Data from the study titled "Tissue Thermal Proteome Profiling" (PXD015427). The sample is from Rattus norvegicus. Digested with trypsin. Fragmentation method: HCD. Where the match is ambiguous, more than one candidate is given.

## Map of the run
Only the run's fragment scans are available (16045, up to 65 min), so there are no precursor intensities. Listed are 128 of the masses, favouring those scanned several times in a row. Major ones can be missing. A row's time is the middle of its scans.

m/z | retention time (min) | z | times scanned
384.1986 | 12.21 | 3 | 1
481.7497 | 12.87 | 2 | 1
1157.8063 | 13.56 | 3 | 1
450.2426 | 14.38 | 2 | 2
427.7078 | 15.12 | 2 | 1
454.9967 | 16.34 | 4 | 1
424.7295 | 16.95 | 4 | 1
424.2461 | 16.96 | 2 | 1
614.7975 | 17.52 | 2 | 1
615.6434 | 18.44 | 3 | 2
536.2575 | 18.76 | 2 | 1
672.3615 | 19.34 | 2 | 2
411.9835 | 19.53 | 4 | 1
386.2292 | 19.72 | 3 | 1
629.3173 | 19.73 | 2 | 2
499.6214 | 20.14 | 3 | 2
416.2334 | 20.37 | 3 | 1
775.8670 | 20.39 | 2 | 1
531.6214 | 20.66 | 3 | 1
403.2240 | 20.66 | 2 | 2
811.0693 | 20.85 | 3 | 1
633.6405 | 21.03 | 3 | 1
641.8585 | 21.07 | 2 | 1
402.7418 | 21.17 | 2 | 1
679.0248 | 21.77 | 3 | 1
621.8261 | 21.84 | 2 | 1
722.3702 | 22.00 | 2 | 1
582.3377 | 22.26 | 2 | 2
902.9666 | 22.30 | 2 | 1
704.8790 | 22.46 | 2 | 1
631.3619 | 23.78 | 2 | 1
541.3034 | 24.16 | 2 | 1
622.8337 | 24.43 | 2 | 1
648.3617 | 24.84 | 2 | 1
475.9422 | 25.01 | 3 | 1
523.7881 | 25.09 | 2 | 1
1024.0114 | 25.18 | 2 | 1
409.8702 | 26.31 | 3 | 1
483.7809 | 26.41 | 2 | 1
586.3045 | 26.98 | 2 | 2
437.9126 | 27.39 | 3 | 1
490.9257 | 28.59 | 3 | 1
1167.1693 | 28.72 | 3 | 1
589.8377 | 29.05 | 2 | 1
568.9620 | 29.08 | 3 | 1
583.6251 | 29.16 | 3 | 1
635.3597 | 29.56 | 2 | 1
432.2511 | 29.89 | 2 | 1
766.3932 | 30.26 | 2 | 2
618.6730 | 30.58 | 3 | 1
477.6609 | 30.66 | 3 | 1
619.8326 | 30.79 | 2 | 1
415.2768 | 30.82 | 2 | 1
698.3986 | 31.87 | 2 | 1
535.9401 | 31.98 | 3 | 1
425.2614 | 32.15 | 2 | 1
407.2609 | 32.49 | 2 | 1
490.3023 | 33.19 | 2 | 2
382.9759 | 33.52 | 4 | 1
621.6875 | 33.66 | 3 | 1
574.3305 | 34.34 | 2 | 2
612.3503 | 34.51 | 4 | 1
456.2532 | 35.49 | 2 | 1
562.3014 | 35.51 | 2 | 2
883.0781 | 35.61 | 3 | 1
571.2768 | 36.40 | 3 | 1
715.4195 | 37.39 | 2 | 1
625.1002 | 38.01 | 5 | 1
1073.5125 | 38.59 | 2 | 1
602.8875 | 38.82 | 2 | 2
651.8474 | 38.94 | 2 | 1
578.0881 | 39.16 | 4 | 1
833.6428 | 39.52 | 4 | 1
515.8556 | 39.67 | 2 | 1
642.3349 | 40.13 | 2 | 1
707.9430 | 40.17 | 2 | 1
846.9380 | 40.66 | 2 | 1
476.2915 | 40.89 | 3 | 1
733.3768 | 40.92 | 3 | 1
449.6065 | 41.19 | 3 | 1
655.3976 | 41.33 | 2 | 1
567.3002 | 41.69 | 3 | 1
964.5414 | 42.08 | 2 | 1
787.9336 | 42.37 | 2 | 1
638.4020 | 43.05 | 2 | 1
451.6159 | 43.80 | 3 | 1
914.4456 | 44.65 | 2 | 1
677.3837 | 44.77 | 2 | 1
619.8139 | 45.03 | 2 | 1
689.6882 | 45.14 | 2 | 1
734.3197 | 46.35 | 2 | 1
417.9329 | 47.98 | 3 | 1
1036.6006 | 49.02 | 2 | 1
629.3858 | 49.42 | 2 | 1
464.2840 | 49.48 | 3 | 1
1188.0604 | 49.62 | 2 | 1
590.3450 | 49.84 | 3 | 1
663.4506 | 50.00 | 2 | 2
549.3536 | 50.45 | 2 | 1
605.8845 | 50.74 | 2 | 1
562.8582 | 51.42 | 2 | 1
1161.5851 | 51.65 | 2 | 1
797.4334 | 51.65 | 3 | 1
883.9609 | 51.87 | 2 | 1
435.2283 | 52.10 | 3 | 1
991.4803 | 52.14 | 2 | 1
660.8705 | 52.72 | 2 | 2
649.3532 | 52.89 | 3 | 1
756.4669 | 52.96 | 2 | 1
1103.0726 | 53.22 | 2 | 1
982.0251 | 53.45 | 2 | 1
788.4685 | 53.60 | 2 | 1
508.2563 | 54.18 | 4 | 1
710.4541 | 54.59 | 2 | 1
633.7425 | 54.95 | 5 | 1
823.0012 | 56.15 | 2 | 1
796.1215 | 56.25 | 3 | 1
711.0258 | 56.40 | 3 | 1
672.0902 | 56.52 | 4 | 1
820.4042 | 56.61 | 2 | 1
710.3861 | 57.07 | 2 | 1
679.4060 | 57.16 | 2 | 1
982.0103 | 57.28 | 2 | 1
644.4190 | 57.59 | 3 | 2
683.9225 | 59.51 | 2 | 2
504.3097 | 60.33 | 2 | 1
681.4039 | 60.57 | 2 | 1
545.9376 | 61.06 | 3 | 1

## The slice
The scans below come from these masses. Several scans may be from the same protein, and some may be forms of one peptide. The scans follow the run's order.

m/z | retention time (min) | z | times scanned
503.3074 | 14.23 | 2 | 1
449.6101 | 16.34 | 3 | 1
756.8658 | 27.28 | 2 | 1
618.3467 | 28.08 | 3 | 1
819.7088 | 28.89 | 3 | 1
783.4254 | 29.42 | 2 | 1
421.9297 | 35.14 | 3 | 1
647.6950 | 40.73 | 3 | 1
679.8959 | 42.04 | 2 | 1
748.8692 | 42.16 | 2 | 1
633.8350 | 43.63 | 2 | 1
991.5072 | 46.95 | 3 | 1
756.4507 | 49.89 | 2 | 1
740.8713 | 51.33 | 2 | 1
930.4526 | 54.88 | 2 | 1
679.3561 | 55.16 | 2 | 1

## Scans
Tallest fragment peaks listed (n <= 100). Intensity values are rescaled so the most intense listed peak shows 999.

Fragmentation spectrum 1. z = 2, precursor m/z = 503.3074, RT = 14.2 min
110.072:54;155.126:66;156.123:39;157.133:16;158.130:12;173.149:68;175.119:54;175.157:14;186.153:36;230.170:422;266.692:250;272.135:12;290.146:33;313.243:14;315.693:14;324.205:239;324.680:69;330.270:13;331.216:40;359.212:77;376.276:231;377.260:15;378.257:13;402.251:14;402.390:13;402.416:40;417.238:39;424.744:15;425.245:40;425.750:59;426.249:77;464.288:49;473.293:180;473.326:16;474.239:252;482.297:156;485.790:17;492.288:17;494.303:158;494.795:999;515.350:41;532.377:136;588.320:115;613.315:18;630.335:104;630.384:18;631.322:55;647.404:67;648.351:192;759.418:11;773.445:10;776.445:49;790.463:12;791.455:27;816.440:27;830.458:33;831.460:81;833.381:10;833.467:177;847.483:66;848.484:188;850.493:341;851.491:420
Marked peaks: -
Peptide: unknown

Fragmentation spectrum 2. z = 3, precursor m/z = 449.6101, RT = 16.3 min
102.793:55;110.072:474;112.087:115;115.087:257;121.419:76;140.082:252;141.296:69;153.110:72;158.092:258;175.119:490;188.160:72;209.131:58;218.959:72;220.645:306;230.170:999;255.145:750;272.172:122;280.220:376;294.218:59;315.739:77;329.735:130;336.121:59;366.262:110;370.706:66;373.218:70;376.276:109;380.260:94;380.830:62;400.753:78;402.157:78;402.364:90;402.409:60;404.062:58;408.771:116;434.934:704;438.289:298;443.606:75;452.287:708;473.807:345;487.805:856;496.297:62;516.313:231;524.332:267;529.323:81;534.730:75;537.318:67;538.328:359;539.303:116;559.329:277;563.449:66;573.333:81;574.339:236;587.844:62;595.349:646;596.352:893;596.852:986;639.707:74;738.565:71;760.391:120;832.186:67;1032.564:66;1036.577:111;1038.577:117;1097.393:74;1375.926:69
Marked peaks:
- 175.12: y1
- 272.17: y2
- 373.22: y3
- 760.39: y8
- 294.22: b1^2
- 329.74: b2^2
- 380.26: b3^2
- 408.77: b4^2
- 452.29: b5^2
- 487.81: b6^2
- 538.33: b7^2
- 158.09: y1-NH3
- 255.15: y2-NH3
- 529.32: b7-H2O^2
- 443.61: precursor-H2O^3
- 112.09: imm(R-NH3)
- 230.17: tag ion
Peptide: [+229.1629]-K[+229.1629]ATGSATPR, almost certain, 99%
Source protein: H1.3 linker histone, cluster member (H4f3, M0R7B4)

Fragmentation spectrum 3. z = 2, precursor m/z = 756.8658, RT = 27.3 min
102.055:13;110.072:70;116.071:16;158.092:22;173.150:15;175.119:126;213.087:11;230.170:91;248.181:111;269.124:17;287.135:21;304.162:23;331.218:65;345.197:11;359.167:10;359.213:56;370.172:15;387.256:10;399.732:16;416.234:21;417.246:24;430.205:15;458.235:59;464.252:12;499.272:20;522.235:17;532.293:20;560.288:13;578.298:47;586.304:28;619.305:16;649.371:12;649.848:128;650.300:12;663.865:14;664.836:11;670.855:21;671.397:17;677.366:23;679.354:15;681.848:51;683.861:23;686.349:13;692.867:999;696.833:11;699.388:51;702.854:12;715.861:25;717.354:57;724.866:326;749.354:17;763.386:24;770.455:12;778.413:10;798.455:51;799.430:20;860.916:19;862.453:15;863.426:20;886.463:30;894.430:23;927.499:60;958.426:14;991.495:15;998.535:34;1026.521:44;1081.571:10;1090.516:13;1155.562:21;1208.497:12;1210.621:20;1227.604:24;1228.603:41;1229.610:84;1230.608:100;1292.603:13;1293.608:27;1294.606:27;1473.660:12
Marked peaks:
- 175.12: y1
- 304.16: y2
- 522.24: y4
- 863.43: y7
- 359.21: b1
- 416.23: b2
- 650.30: b4
- 763.39: b5
- 862.45: b6
- 991.50: b7
- 158.09: y1-NH3
- 287.14: y2-NH3
- 458.24: y4-CH4SO
- 686.35: y6-CH4SO
- 799.43: y7-CH4SO
- 886.46: y8-CH4SO
- 1090.52: y10-CH4SO
- 499.27: b3-CH4SO
- 586.30: b4-CH4SO
- 699.39: b5-CH4SO
- 798.46: b6-CH4SO
- 927.50: b7-CH4SO
- 998.54: b8-CH4SO
- 331.22: a1
- 724.87: precursor-CH4SO^2
- 102.06: imm(E)
- 230.17: tag ion
Peptide: [+229.1629]-EGM[+15.9949]SIVEAM[+15.9949]ER, highly likely, 90%
Source protein: Peptidyl-prolyl cis-trans isomerase A (Ppia, P10111)

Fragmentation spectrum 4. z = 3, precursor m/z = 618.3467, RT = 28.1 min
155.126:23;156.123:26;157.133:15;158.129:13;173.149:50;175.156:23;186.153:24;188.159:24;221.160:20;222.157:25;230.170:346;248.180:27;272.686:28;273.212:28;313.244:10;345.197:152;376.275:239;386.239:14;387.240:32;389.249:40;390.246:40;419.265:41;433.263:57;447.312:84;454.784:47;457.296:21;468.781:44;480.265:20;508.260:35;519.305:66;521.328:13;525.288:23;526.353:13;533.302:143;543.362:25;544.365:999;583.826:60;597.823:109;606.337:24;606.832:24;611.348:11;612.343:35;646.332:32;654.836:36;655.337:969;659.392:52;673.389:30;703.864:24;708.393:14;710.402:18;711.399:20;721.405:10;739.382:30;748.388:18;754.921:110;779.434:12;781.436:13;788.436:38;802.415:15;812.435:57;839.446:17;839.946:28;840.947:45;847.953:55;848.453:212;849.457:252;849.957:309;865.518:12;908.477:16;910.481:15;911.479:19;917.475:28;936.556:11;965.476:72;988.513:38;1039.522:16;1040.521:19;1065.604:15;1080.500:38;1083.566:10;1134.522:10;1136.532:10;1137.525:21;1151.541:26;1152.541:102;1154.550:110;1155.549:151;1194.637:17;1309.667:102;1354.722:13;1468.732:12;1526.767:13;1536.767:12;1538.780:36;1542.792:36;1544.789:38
Marked peaks:
- 376.28: y1
- 447.31: y2
- 544.37: y3
- 272.69: y3^2
- 659.39: y4
- 788.44: y5
- 917.48: y6
- 988.51: y7
- 673.39: y8^2
- 754.92: y9^2
- 345.20: b1
- 508.26: b2
- 865.52: b3
- 433.26: b3^2
- 936.56: b4
- 468.78: b4^2
- 1065.60: b5
- 533.30: b5^2
- 1194.64: b6
- 597.82: b6^2
- 1309.67: b7
- 655.34: b7^2
- 703.86: b8^2
- 739.38: b9^2
- 526.35: y3-H2O
- 646.33: b7-H2O^2
- 480.27: a2
- 612.34: precursor-H2O^3
- 521.33: internal-YK[+229.1629]
- 721.41: internal-YK[+229.1629]AE
- 230.17: tag ion
Peptide: [+229.1629]-DYK[+229.1629]AEEDPAK[+229.1629], almost certain, 99%
Source protein: Phosphatidylinositol transfer protein alpha isoform (Pitpna, P16446)

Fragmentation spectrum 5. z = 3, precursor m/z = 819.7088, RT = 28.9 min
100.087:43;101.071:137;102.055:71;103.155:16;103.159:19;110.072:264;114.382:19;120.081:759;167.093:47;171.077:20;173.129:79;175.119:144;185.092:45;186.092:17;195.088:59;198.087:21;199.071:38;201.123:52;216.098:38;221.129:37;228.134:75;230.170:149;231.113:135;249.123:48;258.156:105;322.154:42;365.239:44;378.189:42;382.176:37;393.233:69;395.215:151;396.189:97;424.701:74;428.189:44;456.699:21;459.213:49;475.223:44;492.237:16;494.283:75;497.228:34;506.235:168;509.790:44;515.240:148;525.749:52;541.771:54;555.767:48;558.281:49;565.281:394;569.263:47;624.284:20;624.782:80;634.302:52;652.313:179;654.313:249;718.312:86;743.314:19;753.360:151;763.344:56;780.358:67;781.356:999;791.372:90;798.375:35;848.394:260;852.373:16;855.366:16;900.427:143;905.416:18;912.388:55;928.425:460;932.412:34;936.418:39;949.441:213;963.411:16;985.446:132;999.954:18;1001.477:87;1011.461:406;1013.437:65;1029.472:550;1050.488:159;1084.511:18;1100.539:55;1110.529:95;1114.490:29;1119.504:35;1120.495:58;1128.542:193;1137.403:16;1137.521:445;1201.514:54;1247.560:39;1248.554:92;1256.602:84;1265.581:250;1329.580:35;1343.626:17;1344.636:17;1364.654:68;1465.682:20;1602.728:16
Marked peaks:
- 175.12: y1
- 322.15: y2
- 459.21: y3
- 558.28: y4
- 718.31: y5
- 855.37: y6
- 428.19: y6^2
- 912.39: y7
- 456.70: y7^2
- 1013.44: y8
- 1114.49: y9
- 1201.51: y10
- 1329.58: y11
- 393.23: b1
- 565.28: b3
- 652.31: b4
- 781.36: b5
- 928.43: b6
- 1029.47: b7
- 1128.54: b8
- 1256.60: b9
- 1343.63: b10
- 999.95: b16^2
- 258.16: y2-CH4SO
- 395.22: y3-CH4SO
- 494.28: y4-CH4SO
- 654.31: y5-CH4SO
- 791.37: y6-CH4SO
- 396.19: y6-CH4SO^2
- 848.39: y7-CH4SO
- 424.70: y7-CH4SO^2
- 949.44: y8-CH4SO
- 1050.49: y9-CH4SO
- 1137.52: y10-CH4SO
- 1265.58: y11-CH4SO
- 1364.65: y12-CH4SO
- 634.30: b4-H2O
- 763.34: b5-H2O
- 1011.46: b7-H2O
- 1110.53: b8-H2O
- 365.24: a1
- 753.36: a5
- 900.43: a6
- 1001.48: a7
- 1100.54: a8
- 798.38: precursor-CH4SO^3
- 167.09: internal-GH-CO
- 173.13: internal-TV-CO
- 195.09: internal-GH
- 198.09: internal-QS-H2O
- 201.12: internal-TV
- 216.10: internal-QS
- 221.13: internal-FT-CO
- 228.13: internal-VQ
- 231.11: internal-FT-H2O
- 249.12: internal-FT
- 101.07: imm(Q)
- 102.06: imm(E)
- 110.07: imm(H)
- 120.08: imm(F)
- 230.17: tag ion
- 1344.64: b10 iso1
Peptide: [+229.1629]-YGDSEFTVQSTTGHC[+57.0215]VHM[+15.9949]R, almost certain, 99%
Source protein: Heterogeneous nuclear ribonucleoprotein F (Hnrnpf, Q794E4)

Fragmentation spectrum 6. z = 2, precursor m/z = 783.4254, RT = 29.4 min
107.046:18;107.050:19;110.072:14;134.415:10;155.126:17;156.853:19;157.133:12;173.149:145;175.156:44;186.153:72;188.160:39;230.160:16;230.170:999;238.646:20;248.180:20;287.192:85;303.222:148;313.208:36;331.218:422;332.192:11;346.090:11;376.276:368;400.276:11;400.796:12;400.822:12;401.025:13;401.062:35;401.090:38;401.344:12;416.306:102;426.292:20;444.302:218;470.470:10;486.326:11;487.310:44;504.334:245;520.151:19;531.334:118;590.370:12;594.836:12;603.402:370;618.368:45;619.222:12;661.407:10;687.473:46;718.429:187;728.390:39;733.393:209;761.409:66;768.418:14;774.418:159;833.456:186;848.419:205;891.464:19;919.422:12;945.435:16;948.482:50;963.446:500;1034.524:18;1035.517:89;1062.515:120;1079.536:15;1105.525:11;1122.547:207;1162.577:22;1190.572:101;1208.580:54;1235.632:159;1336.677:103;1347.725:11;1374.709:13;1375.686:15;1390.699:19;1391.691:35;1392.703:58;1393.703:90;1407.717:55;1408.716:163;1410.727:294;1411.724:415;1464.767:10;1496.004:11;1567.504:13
Marked peaks:
- 376.28: y1
- 504.33: y2
- 603.40: y3
- 718.43: y4
- 833.46: y5
- 948.48: y6
- 1035.52: y7
- 1122.55: y8
- 1235.63: y9
- 331.22: b1
- 444.30: b2
- 531.33: b3
- 618.37: b4
- 733.39: b5
- 848.42: b6
- 963.45: b7
- 1062.52: b8
- 1190.57: b9
- 486.33: y2-H2O
- 487.31: y2-NH3
- 1105.53: y8-NH3
- 426.29: b2-H2O
- 945.44: b7-H2O
- 303.22: a1
- 416.31: a2
- 590.37: a4
- 1034.52: a8
- 1162.58: a9
- 774.42: precursor-H2O^2
- 346.09: internal-DDD
- 230.17: tag ion
Peptide: [+229.1629]-TISSDDDVQK[+229.1629], almost certain, 99%
Source protein: Nuclear receptor coactivator (Ncoa3, F1M8E5)

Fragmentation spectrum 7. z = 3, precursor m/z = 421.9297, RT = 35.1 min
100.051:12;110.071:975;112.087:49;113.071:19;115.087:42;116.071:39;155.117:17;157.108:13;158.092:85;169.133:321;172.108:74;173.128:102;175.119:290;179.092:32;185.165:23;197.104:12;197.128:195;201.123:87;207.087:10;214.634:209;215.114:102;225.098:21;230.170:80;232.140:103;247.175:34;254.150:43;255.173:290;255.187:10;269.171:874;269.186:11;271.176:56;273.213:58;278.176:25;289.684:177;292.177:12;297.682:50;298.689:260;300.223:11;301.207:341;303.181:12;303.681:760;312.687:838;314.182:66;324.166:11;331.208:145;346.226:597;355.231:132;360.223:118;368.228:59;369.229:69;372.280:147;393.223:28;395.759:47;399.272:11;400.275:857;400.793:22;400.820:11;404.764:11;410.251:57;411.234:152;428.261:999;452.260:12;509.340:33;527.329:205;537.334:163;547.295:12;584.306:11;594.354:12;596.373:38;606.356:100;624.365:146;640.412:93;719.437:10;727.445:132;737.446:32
Marked peaks:
- 175.12: y1
- 232.14: y2
- 331.21: y3
- 428.26: y4
- 214.63: y4^2
- 527.33: y5
- 640.41: y6
- 727.45: y7
- 301.21: b1
- 400.28: b2
- 537.33: b3
- 269.17: b3^2
- 624.37: b4
- 312.69: b4^2
- 737.45: b5
- 369.23: b5^2
- 157.11: y1-H2O
- 158.09: y1-NH3
- 215.11: y2-NH3
- 314.18: y3-NH3
- 410.25: y4-H2O
- 411.23: y4-NH3
- 606.36: b4-H2O
- 303.68: b4-H2O^2
- 719.44: b5-H2O
- 360.22: b5-H2O^2
- 273.21: a1
- 372.28: a2
- 509.34: a3
- 596.37: a4
- 169.13: internal-VP-CO
- 173.13: internal-SL-CO
- 197.10: internal-HS-CO
- 197.13: internal-VP
- 201.12: internal-SL
- 207.09: internal-HS-H2O
- 225.10: internal-HS
- 254.15: internal-PVG
- 324.17: internal-VHS
- 110.07: imm(H)
- 112.09: imm(R-NH3)
- 230.17: tag ion
Peptide: [+229.1629]-AVHSLVPVGR, almost certain, 99%
Source protein: Lipopolysaccharide-responsive and beige-like anchor protein (Lrba, A0A0G2JYR4)

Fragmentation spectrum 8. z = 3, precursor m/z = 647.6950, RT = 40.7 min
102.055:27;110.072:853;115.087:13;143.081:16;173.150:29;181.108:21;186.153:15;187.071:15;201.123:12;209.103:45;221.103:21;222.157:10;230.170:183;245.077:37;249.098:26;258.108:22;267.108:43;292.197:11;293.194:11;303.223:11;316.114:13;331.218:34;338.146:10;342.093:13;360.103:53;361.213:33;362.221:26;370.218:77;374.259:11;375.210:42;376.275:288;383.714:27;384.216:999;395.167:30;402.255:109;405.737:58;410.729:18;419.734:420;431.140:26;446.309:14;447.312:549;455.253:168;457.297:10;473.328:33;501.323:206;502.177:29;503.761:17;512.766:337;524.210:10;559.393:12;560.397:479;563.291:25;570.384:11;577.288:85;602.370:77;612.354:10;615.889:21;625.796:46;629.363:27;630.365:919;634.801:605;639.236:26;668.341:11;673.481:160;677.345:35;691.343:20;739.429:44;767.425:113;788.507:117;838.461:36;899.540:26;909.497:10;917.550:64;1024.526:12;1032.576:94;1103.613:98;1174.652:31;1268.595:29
Marked peaks:
- 376.28: y1
- 447.31: y2
- 560.40: y3
- 673.48: y4
- 788.51: y5
- 917.55: y6
- 1032.58: y7
- 1103.61: y8
- 1174.65: y9
- 331.22: b1
- 402.26: b2
- 501.32: b3
- 630.37: b4
- 767.43: b5
- 384.22: b5^2
- 838.46: b6
- 419.73: b6^2
- 909.50: b7
- 455.25: b7^2
- 1024.53: b8
- 512.77: b8^2
- 577.29: b9^2
- 1268.60: b10
- 634.80: b10^2
- 691.34: b11^2
- 899.54: y6-H2O
- 612.35: b4-H2O
- 375.21: b5-H2O^2
- 410.73: b6-H2O^2
- 503.76: b8-H2O^2
- 625.80: b10-H2O^2
- 303.22: a1
- 374.26: a2
- 473.33: a3
- 602.37: a4
- 739.43: a5
- 115.09: internal-AA-CO
- 143.08: internal-AA
- 181.11: internal-HA-CO
- 187.07: internal-AD
- 209.10: internal-HA
- 245.08: internal-DE
- 249.10: internal-EH-H2O
- 258.11: internal-AAD
- 267.11: internal-EH
- 316.11: internal-ADE
- 338.15: internal-EHA
- 342.09: internal-DED-H2O
- 360.10: internal-DED
- 395.17: internal-HAAD
- 431.14: internal-ADED
- 102.06: imm(E)
- 110.07: imm(H)
- 230.17: tag ion
Peptide: [+229.1629]-TAVEHAADEDILAK[+229.1629], almost certain, 99%
Source protein: Lipopolysaccharide-responsive and beige-like anchor protein (Lrba, A0A0G2JYR4)

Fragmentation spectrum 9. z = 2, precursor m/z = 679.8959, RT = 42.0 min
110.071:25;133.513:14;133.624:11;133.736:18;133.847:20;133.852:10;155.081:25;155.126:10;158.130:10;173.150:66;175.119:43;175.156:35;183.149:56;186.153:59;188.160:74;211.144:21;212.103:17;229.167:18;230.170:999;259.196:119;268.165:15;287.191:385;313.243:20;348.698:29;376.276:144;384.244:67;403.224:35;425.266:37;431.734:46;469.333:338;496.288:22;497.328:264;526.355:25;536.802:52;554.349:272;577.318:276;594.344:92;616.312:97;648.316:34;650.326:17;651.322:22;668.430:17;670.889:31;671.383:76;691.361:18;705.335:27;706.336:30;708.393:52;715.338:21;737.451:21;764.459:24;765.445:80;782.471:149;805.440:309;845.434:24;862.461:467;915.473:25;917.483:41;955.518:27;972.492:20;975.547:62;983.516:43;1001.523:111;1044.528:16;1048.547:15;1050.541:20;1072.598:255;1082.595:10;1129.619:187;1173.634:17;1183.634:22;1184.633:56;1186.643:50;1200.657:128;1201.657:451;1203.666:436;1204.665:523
Marked peaks:
- 376.28: y1
- 594.34: y2
- 708.39: y3
- 805.44: y4
- 403.22: y4^2
- 862.46: y5
- 431.73: y5^2
- 975.55: y6
- 1072.60: y7
- 536.80: y7^2
- 287.19: b1
- 384.24: b2
- 497.33: b3
- 554.35: b4
- 765.45: b6
- 983.52: b7
- 577.32: y2-NH3
- 691.36: y3-NH3
- 845.43: y5-NH3
- 259.20: a1
- 469.33: a3
- 526.36: a4
- 737.45: a6
- 955.52: a7
- 670.89: precursor-H2O^2
- 671.38: precursor-NH3^2
- 155.08: internal-GP
- 183.15: internal-PL-CO
- 211.14: internal-PL
- 212.10: internal-PN
- 268.17: internal-PLG
- 230.17: tag ion
Peptide: [+229.1629]-GPLGPNW[+31.9898]K[+229.1629], highly likely, 90%
Source protein: Phosphatidylinositol transfer protein alpha isoform (Pitpna, P16446) (or a close relative)

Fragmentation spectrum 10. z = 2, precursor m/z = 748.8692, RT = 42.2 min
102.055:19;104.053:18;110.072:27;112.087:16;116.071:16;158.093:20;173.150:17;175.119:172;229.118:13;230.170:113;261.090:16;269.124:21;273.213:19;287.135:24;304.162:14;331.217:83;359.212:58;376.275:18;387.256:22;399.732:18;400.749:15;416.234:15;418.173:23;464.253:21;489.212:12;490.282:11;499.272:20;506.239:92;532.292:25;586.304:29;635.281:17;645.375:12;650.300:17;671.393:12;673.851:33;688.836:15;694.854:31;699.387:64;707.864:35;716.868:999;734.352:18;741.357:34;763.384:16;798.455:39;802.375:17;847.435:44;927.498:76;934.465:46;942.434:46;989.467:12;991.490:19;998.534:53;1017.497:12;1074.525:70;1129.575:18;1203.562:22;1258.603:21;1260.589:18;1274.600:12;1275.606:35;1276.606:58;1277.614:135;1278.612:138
Compared with scan 3, this peptide measures about 15.99 Da lighter. Shared peaks include that scan's b1, b2, b4, b5, b7, y1 and y2. Moved by the same mass: scan 3's y4 to 506.24, y7 to 847.44.
Marked peaks:
- 175.12: y1
- 304.16: y2
- 506.24: y4
- 635.28: y5
- 734.35: y6
- 847.44: y7
- 934.47: y8
- 359.21: b1
- 416.23: b2
- 650.30: b4
- 763.38: b5
- 991.49: b7
- 158.09: y1-NH3
- 287.14: y2-NH3
- 418.17: y3-NH3
- 489.21: y4-NH3
- 1017.50: y9-CH4SO
- 1074.53: y10-CH4SO
- 499.27: b3-CH4SO
- 586.30: b4-CH4SO
- 699.39: b5-CH4SO
- 798.46: b6-CH4SO
- 927.50: b7-CH4SO
- 998.53: b8-CH4SO
- 1129.58: b9-CH4SO
- 331.22: a1
- 716.87: precursor-CH4SO^2
- 102.06: imm(E)
- 104.05: imm(M)
- 112.09: imm(R-NH3)
- 230.17: tag ion
Peptide: [+229.1629]-EGM[+15.9949]SIVEAMER, almost certain, 99%
Source protein: Peptidyl-prolyl cis-trans isomerase A (Ppia, P10111)

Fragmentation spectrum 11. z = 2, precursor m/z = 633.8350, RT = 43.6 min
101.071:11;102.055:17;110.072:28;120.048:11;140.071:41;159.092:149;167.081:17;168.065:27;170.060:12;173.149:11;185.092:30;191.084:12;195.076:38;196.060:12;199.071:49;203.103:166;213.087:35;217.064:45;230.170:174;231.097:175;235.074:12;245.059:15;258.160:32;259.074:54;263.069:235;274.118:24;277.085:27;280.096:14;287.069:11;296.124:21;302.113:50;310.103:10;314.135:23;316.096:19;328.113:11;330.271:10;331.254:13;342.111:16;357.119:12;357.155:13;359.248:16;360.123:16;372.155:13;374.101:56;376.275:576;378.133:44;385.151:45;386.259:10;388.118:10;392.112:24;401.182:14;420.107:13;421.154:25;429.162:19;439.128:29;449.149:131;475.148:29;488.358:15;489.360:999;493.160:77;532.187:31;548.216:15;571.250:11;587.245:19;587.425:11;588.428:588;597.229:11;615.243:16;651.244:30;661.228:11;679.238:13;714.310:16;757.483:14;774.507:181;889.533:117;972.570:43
Marked peaks:
- 376.28: y1
- 489.36: y2
- 588.43: y3
- 774.51: y4
- 889.53: y5
- 231.10: b2
- 378.13: b3
- 493.16: b4
- 679.24: b5
- 359.25: y1-NH3
- 757.48: y4-NH3
- 972.57: y6-CH4SO
- 213.09: b2-H2O
- 314.14: b3-CH4SO
- 360.12: b3-H2O
- 429.16: b4-CH4SO
- 475.15: b4-H2O
- 615.24: b5-CH4SO
- 661.23: b5-H2O
- 714.31: b6-CH4SO
- 203.10: a2
- 651.24: a5
- 235.07: internal-M[+15.9949]D-CO
- 259.07: internal-EM[+15.9949]-H2O
- 263.07: internal-M[+15.9949]D
- 274.12: internal-DW-CO
- 277.09: internal-EM[+15.9949]
- 302.11: internal-DW
- 374.10: internal-EM[+15.9949]D-H2O
- 392.11: internal-EM[+15.9949]D
- 401.18: internal-DWV
- 449.15: internal-M[+15.9949]DW
- 548.22: internal-M[+15.9949]DWV
- 102.06: imm(E)
- 159.09: imm(W)
- 230.17: tag ion
Peptide: TEM[+15.9949]DWVLK[+229.1629], almost certain, 99%
Source protein: Heterogeneous nuclear ribonucleoprotein F (Hnrnpf, Q794E4)

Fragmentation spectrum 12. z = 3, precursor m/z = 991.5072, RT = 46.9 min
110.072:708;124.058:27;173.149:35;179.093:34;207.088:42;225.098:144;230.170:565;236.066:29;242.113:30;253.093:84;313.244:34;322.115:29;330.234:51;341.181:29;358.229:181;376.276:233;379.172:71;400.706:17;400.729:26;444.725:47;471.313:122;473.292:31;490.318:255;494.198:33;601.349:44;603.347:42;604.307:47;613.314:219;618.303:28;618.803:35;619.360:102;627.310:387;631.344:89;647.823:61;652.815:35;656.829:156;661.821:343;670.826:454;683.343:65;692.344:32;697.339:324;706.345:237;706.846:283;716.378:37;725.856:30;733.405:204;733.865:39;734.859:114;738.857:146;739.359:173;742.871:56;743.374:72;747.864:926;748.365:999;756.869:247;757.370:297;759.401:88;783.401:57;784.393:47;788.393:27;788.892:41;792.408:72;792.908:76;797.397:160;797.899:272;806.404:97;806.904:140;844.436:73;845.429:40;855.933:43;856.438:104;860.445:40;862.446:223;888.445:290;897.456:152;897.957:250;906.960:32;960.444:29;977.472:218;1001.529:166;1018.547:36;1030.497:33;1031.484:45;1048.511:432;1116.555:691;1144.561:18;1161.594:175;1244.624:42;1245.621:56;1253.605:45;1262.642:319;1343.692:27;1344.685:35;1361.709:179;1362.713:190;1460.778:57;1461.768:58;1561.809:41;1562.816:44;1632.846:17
Marked peaks:
- 376.28: y1
- 490.32: y2
- 619.36: y3
- 733.41: y4
- 862.45: y5
- 977.47: y6
- 1048.51: y7
- 1161.59: y8
- 1262.64: y9
- 1361.71: y10
- 1460.78: y11
- 860.45: y14^2
- 358.23: b1
- 471.31: b2
- 631.34: b3
- 759.40: b4
- 888.45: b5
- 1001.53: b6
- 1116.56: b7
- 1253.61: b8
- 627.31: b8^2
- 670.83: b9^2
- 706.35: b10^2
- 756.87: b11^2
- 806.40: b12^2
- 855.93: b13^2
- 473.29: y2-NH3
- 601.35: y3-H2O
- 716.38: y4-NH3
- 844.44: y5-H2O
- 960.44: y6-NH3
- 1030.50: y7-H2O
- 1031.48: y7-NH3
- 1144.56: y8-NH3
- 1244.62: y9-H2O
- 1245.62: y9-NH3
- 1343.69: y10-H2O
- 1344.69: y10-NH3
- 618.30: b8-H2O^2
- 618.80: b8-NH3^2
- 661.82: b9-H2O^2
- 697.34: b10-H2O^2
- 747.86: b11-H2O^2
- 797.40: b12-H2O^2
- 897.46: b14-H2O^2
- 330.23: a1
- 603.35: a3
- 207.09: internal-HS-H2O
- 225.10: internal-HS
- 253.09: internal-DH
- 110.07: imm(H)
- 230.17: tag ion
- 706.85: b10^2 iso1
- 748.37: b11-H2O^2 iso1
- 757.37: b11^2 iso1
- 797.90: b12-H2O^2 iso1
- 806.90: b12^2 iso1
- 897.96: b14-H2O^2 iso1
- 1362.71: y10 iso1
Peptide: [+229.1629]-QLC[+57.0215]QELDHSATVVTIADENENK[+229.1629], almost certain, 99%
Source protein: Lymphocyte antigen 75 (Ly75, D3ZQK8)

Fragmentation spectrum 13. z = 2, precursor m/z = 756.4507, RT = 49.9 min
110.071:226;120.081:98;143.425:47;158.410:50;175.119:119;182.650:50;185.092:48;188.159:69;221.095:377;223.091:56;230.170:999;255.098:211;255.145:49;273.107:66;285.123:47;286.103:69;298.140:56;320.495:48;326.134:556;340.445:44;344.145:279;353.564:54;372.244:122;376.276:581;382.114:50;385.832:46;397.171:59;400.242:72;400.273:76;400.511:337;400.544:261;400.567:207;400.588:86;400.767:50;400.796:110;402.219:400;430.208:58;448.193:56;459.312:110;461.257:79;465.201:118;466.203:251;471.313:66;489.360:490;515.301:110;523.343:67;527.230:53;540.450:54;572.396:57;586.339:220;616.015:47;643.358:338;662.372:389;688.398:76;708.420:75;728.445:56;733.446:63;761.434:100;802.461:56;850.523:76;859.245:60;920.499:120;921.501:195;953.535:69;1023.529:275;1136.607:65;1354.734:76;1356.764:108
Marked peaks:
- 376.28: y1
- 489.36: y2
- 850.52: y5
- 402.22: b2
- 515.30: b3
- 662.37: b4
- 761.43: b5
- 1023.53: b7
- 1136.61: b8
- 733.45: y4-H2O
- 120.08: imm(F)
- 230.17: tag ion
Peptide: [+229.1629]-GDLFVFDLK[+229.1629], almost certain, 98%
Source protein: Beta-mannosidase (Manba, Q4FZV0)

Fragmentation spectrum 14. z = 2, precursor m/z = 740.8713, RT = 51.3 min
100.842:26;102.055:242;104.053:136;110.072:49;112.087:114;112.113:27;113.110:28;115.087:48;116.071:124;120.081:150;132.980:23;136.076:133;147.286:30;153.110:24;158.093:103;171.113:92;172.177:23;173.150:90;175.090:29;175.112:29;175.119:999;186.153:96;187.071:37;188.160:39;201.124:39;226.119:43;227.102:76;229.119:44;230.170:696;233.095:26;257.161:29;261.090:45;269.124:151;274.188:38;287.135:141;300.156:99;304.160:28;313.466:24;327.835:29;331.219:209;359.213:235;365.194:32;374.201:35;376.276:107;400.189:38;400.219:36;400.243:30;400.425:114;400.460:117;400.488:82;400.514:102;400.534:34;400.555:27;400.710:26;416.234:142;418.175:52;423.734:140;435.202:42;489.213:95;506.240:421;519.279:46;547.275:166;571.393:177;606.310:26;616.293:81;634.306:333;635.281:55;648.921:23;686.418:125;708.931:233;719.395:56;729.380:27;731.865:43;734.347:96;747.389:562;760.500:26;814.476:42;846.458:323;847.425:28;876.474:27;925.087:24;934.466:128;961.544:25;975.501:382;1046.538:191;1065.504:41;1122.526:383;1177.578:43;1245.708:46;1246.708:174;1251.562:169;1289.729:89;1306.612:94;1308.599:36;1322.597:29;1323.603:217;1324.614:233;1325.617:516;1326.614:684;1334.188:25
Against scan 10, this peptide measures about 16.00 Da lighter. Recurring here: that scan's b1, b2, y1, y2, y4, y5, y6 and y8. Moved by the same mass: scan 10's b4 to 634.31, b5 to 747.39, b7 to 975.50.
Marked peaks:
- 175.12: y1
- 304.16: y2
- 435.20: y3
- 506.24: y4
- 635.28: y5
- 734.35: y6
- 934.47: y8
- 1065.50: y9
- 1122.53: y10
- 359.21: b1
- 416.23: b2
- 547.28: b3
- 634.31: b4
- 747.39: b5
- 846.46: b6
- 975.50: b7
- 1046.54: b8
- 1177.58: b9
- 1306.61: b10
- 158.09: y1-NH3
- 287.14: y2-NH3
- 418.18: y3-NH3
- 489.21: y4-NH3
- 616.29: b4-H2O
- 729.38: b5-H2O
- 331.22: a1
- 519.28: a3
- 606.31: a4
- 719.40: a5
- 731.87: precursor-H2O^2
- 201.12: internal-SI
- 229.12: internal-VE
- 233.10: internal-ME-CO
- 261.09: internal-ME
- 300.16: internal-VEA
- 102.06: imm(E)
- 104.05: imm(M)
- 112.09: imm(R-NH3)
- 230.17: tag ion
Peptide: [+229.1629]-EGMSIVEAMER, almost certain, 99%
Source protein: Peptidyl-prolyl cis-trans isomerase A (Ppia, P10111)

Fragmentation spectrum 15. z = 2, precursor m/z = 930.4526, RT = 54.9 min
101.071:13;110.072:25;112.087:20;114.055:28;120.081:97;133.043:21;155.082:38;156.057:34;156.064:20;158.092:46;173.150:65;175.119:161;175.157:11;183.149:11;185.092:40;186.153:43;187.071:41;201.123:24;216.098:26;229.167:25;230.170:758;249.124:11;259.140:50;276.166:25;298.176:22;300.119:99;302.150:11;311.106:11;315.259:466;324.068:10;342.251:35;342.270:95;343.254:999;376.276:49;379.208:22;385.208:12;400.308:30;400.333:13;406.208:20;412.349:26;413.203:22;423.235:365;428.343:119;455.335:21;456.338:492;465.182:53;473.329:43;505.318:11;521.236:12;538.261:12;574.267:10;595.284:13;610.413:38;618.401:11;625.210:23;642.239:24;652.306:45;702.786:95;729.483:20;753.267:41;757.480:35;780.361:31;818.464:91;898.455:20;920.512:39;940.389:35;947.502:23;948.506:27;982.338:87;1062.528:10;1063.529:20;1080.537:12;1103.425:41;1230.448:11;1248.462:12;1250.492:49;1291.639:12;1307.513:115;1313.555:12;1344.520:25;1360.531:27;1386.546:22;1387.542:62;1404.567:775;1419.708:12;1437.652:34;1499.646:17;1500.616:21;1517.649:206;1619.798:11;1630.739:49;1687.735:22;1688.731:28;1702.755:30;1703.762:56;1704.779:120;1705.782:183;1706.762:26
Marked peaks:
- 175.12: y1
- 276.17: y2
- 423.24: y3
- 538.26: y4
- 595.28: y5
- 652.31: y6
- 780.36: y7
- 940.39: y8
- 1103.43: y9
- 1250.49: y10
- 1307.51: y11
- 1404.57: y12
- 702.79: y12^2
- 1517.65: y13
- 343.25: b1
- 456.34: b2
- 610.41: b4
- 757.48: b5
- 920.51: b6
- 1080.54: b7
- 158.09: y1-NH3
- 259.14: y2-NH3
- 406.21: y3-NH3
- 521.24: y4-NH3
- 1386.55: y12-H2O
- 1387.54: y12-NH3
- 1499.65: y13-H2O
- 1500.62: y13-NH3
- 1062.53: b7-H2O
- 315.26: a1
- 428.34: a2
- 729.48: a5
- 155.08: internal-PG
- 249.12: internal-FT
- 302.15: internal-PGF
- 311.11: internal-FM[+31.9898]
- 324.07: internal-M[+31.9898]C[+57.0215]
- 465.18: internal-PGFM[+31.9898]
- 625.21: internal-PGFM[+31.9898]C[+57.0215]
- 753.27: internal-PGFM[+31.9898]C[+57.0215]Q
- 101.07: imm(Q)
- 112.09: imm(R-NH3)
- 120.08: imm(F)
- 133.04: imm(C(cam))
- 230.17: tag ion
Peptide: [+229.1629]-IIPGFM[+31.9898]C[+57.0215]QGGDFTR, highly likely, 90%
Source protein: Peptidyl-prolyl cis-trans isomerase A (Ppia, P10111)

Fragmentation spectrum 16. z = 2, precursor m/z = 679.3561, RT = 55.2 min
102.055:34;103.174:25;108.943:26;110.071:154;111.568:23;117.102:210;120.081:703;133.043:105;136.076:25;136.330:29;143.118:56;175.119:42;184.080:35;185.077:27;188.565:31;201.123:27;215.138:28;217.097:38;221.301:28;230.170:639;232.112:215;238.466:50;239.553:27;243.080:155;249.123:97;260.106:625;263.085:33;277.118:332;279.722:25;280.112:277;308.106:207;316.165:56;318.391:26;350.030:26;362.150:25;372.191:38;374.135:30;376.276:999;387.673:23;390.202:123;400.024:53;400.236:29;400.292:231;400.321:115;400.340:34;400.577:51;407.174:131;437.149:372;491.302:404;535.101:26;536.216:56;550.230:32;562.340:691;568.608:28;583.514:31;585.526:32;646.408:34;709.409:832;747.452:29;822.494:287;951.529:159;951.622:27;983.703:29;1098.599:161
Marked peaks:
- 376.28: y1
- 491.30: y2
- 562.34: y3
- 709.41: y4
- 822.49: y5
- 951.53: y6
- 1098.60: y7
- 260.11: b2
- 407.17: b3
- 536.22: b4
- 232.11: a2
- 249.12: internal-FE-CO
- 277.12: internal-FE
- 280.11: internal-C[+57.0215]F-CO
- 308.11: internal-C[+57.0215]F
- 372.19: internal-FEL-H2O
- 390.20: internal-FEL
- 437.15: internal-C[+57.0215]FE
- 550.23: internal-C[+57.0215]FEL
- 102.06: imm(E)
- 120.08: imm(F)
- 133.04: imm(C(cam))
- 230.17: tag ion
Peptide: VC[+57.0215]FELFADK[+229.1629], almost certain, 99%
Source protein: Peptidyl-prolyl cis-trans isomerase A (Ppia, P10111)

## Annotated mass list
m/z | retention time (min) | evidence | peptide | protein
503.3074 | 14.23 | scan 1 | not assigned | -
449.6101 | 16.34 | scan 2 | [+229.1629]-K[+229.1629]ATGSATPR | H4f3
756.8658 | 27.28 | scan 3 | [+229.1629]-EGM[+15.9949]SIVEAM[+15.9949]ER | Ppia
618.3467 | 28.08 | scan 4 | [+229.1629]-DYK[+229.1629]AEEDPAK[+229.1629] | Pitpna
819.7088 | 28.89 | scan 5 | [+229.1629]-YGDSEFTVQSTTGHC[+57.0215]VHM[+15.9949]R | Hnrnpf
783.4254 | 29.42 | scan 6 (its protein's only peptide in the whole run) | [+229.1629]-TISSDDDVQK[+229.1629] | Ncoa3 (rests on one peptide)
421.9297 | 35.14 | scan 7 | [+229.1629]-AVHSLVPVGR | Lrba
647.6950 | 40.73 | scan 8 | [+229.1629]-TAVEHAADEDILAK[+229.1629] | Lrba
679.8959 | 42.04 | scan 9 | [+229.1629]-GPLGPNW[+31.9898]K[+229.1629] | Pitpna (or a close relative)
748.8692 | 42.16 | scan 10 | [+229.1629]-EGM[+15.9949]SIVEAMER | Ppia
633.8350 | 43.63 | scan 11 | TEM[+15.9949]DWVLK[+229.1629] | Hnrnpf
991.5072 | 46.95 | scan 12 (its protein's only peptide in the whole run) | [+229.1629]-QLC[+57.0215]QELDHSATVVTIADENENK[+229.1629] | Ly75 (rests on one peptide)
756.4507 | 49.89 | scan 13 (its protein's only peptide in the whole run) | [+229.1629]-GDLFVFDLK[+229.1629] | Manba (rests on one peptide)
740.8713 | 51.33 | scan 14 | [+229.1629]-EGMSIVEAMER | Ppia
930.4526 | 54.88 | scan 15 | [+229.1629]-IIPGFM[+31.9898]C[+57.0215]QGGDFTR | Ppia
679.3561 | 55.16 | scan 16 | VC[+57.0215]FELFADK[+229.1629] | Ppia

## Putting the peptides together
- Scans 3, 10, 14, 15 and 16: 3 peptides of Peptidyl-prolyl cis-trans isomerase A (Ppia, P10111). These scans cover residues 20-28, 56-69 and 134-144 of its 164 residues.
- Scans 4 and 9: 2 peptides of Phosphatidylinositol transfer protein alpha isoform (Pitpna, P16446). These scans cover residues 154-163 and 172-179 of its 271 residues. 1 of the peptides could also come from a close relative.
- Scans 5 and 11: 2 peptides of Heterogeneous nuclear ribonucleoprotein F (Hnrnpf, Q794E4). These scans cover residues 91-98 and 276-294 of its 415 residues.
- Scans 7 and 8: 2 peptides of Lipopolysaccharide-responsive and beige-like anchor protein (Lrba, A0A0G2JYR4). These scans cover residues 1497-1506 and 2037-2050 of its 2883 residues.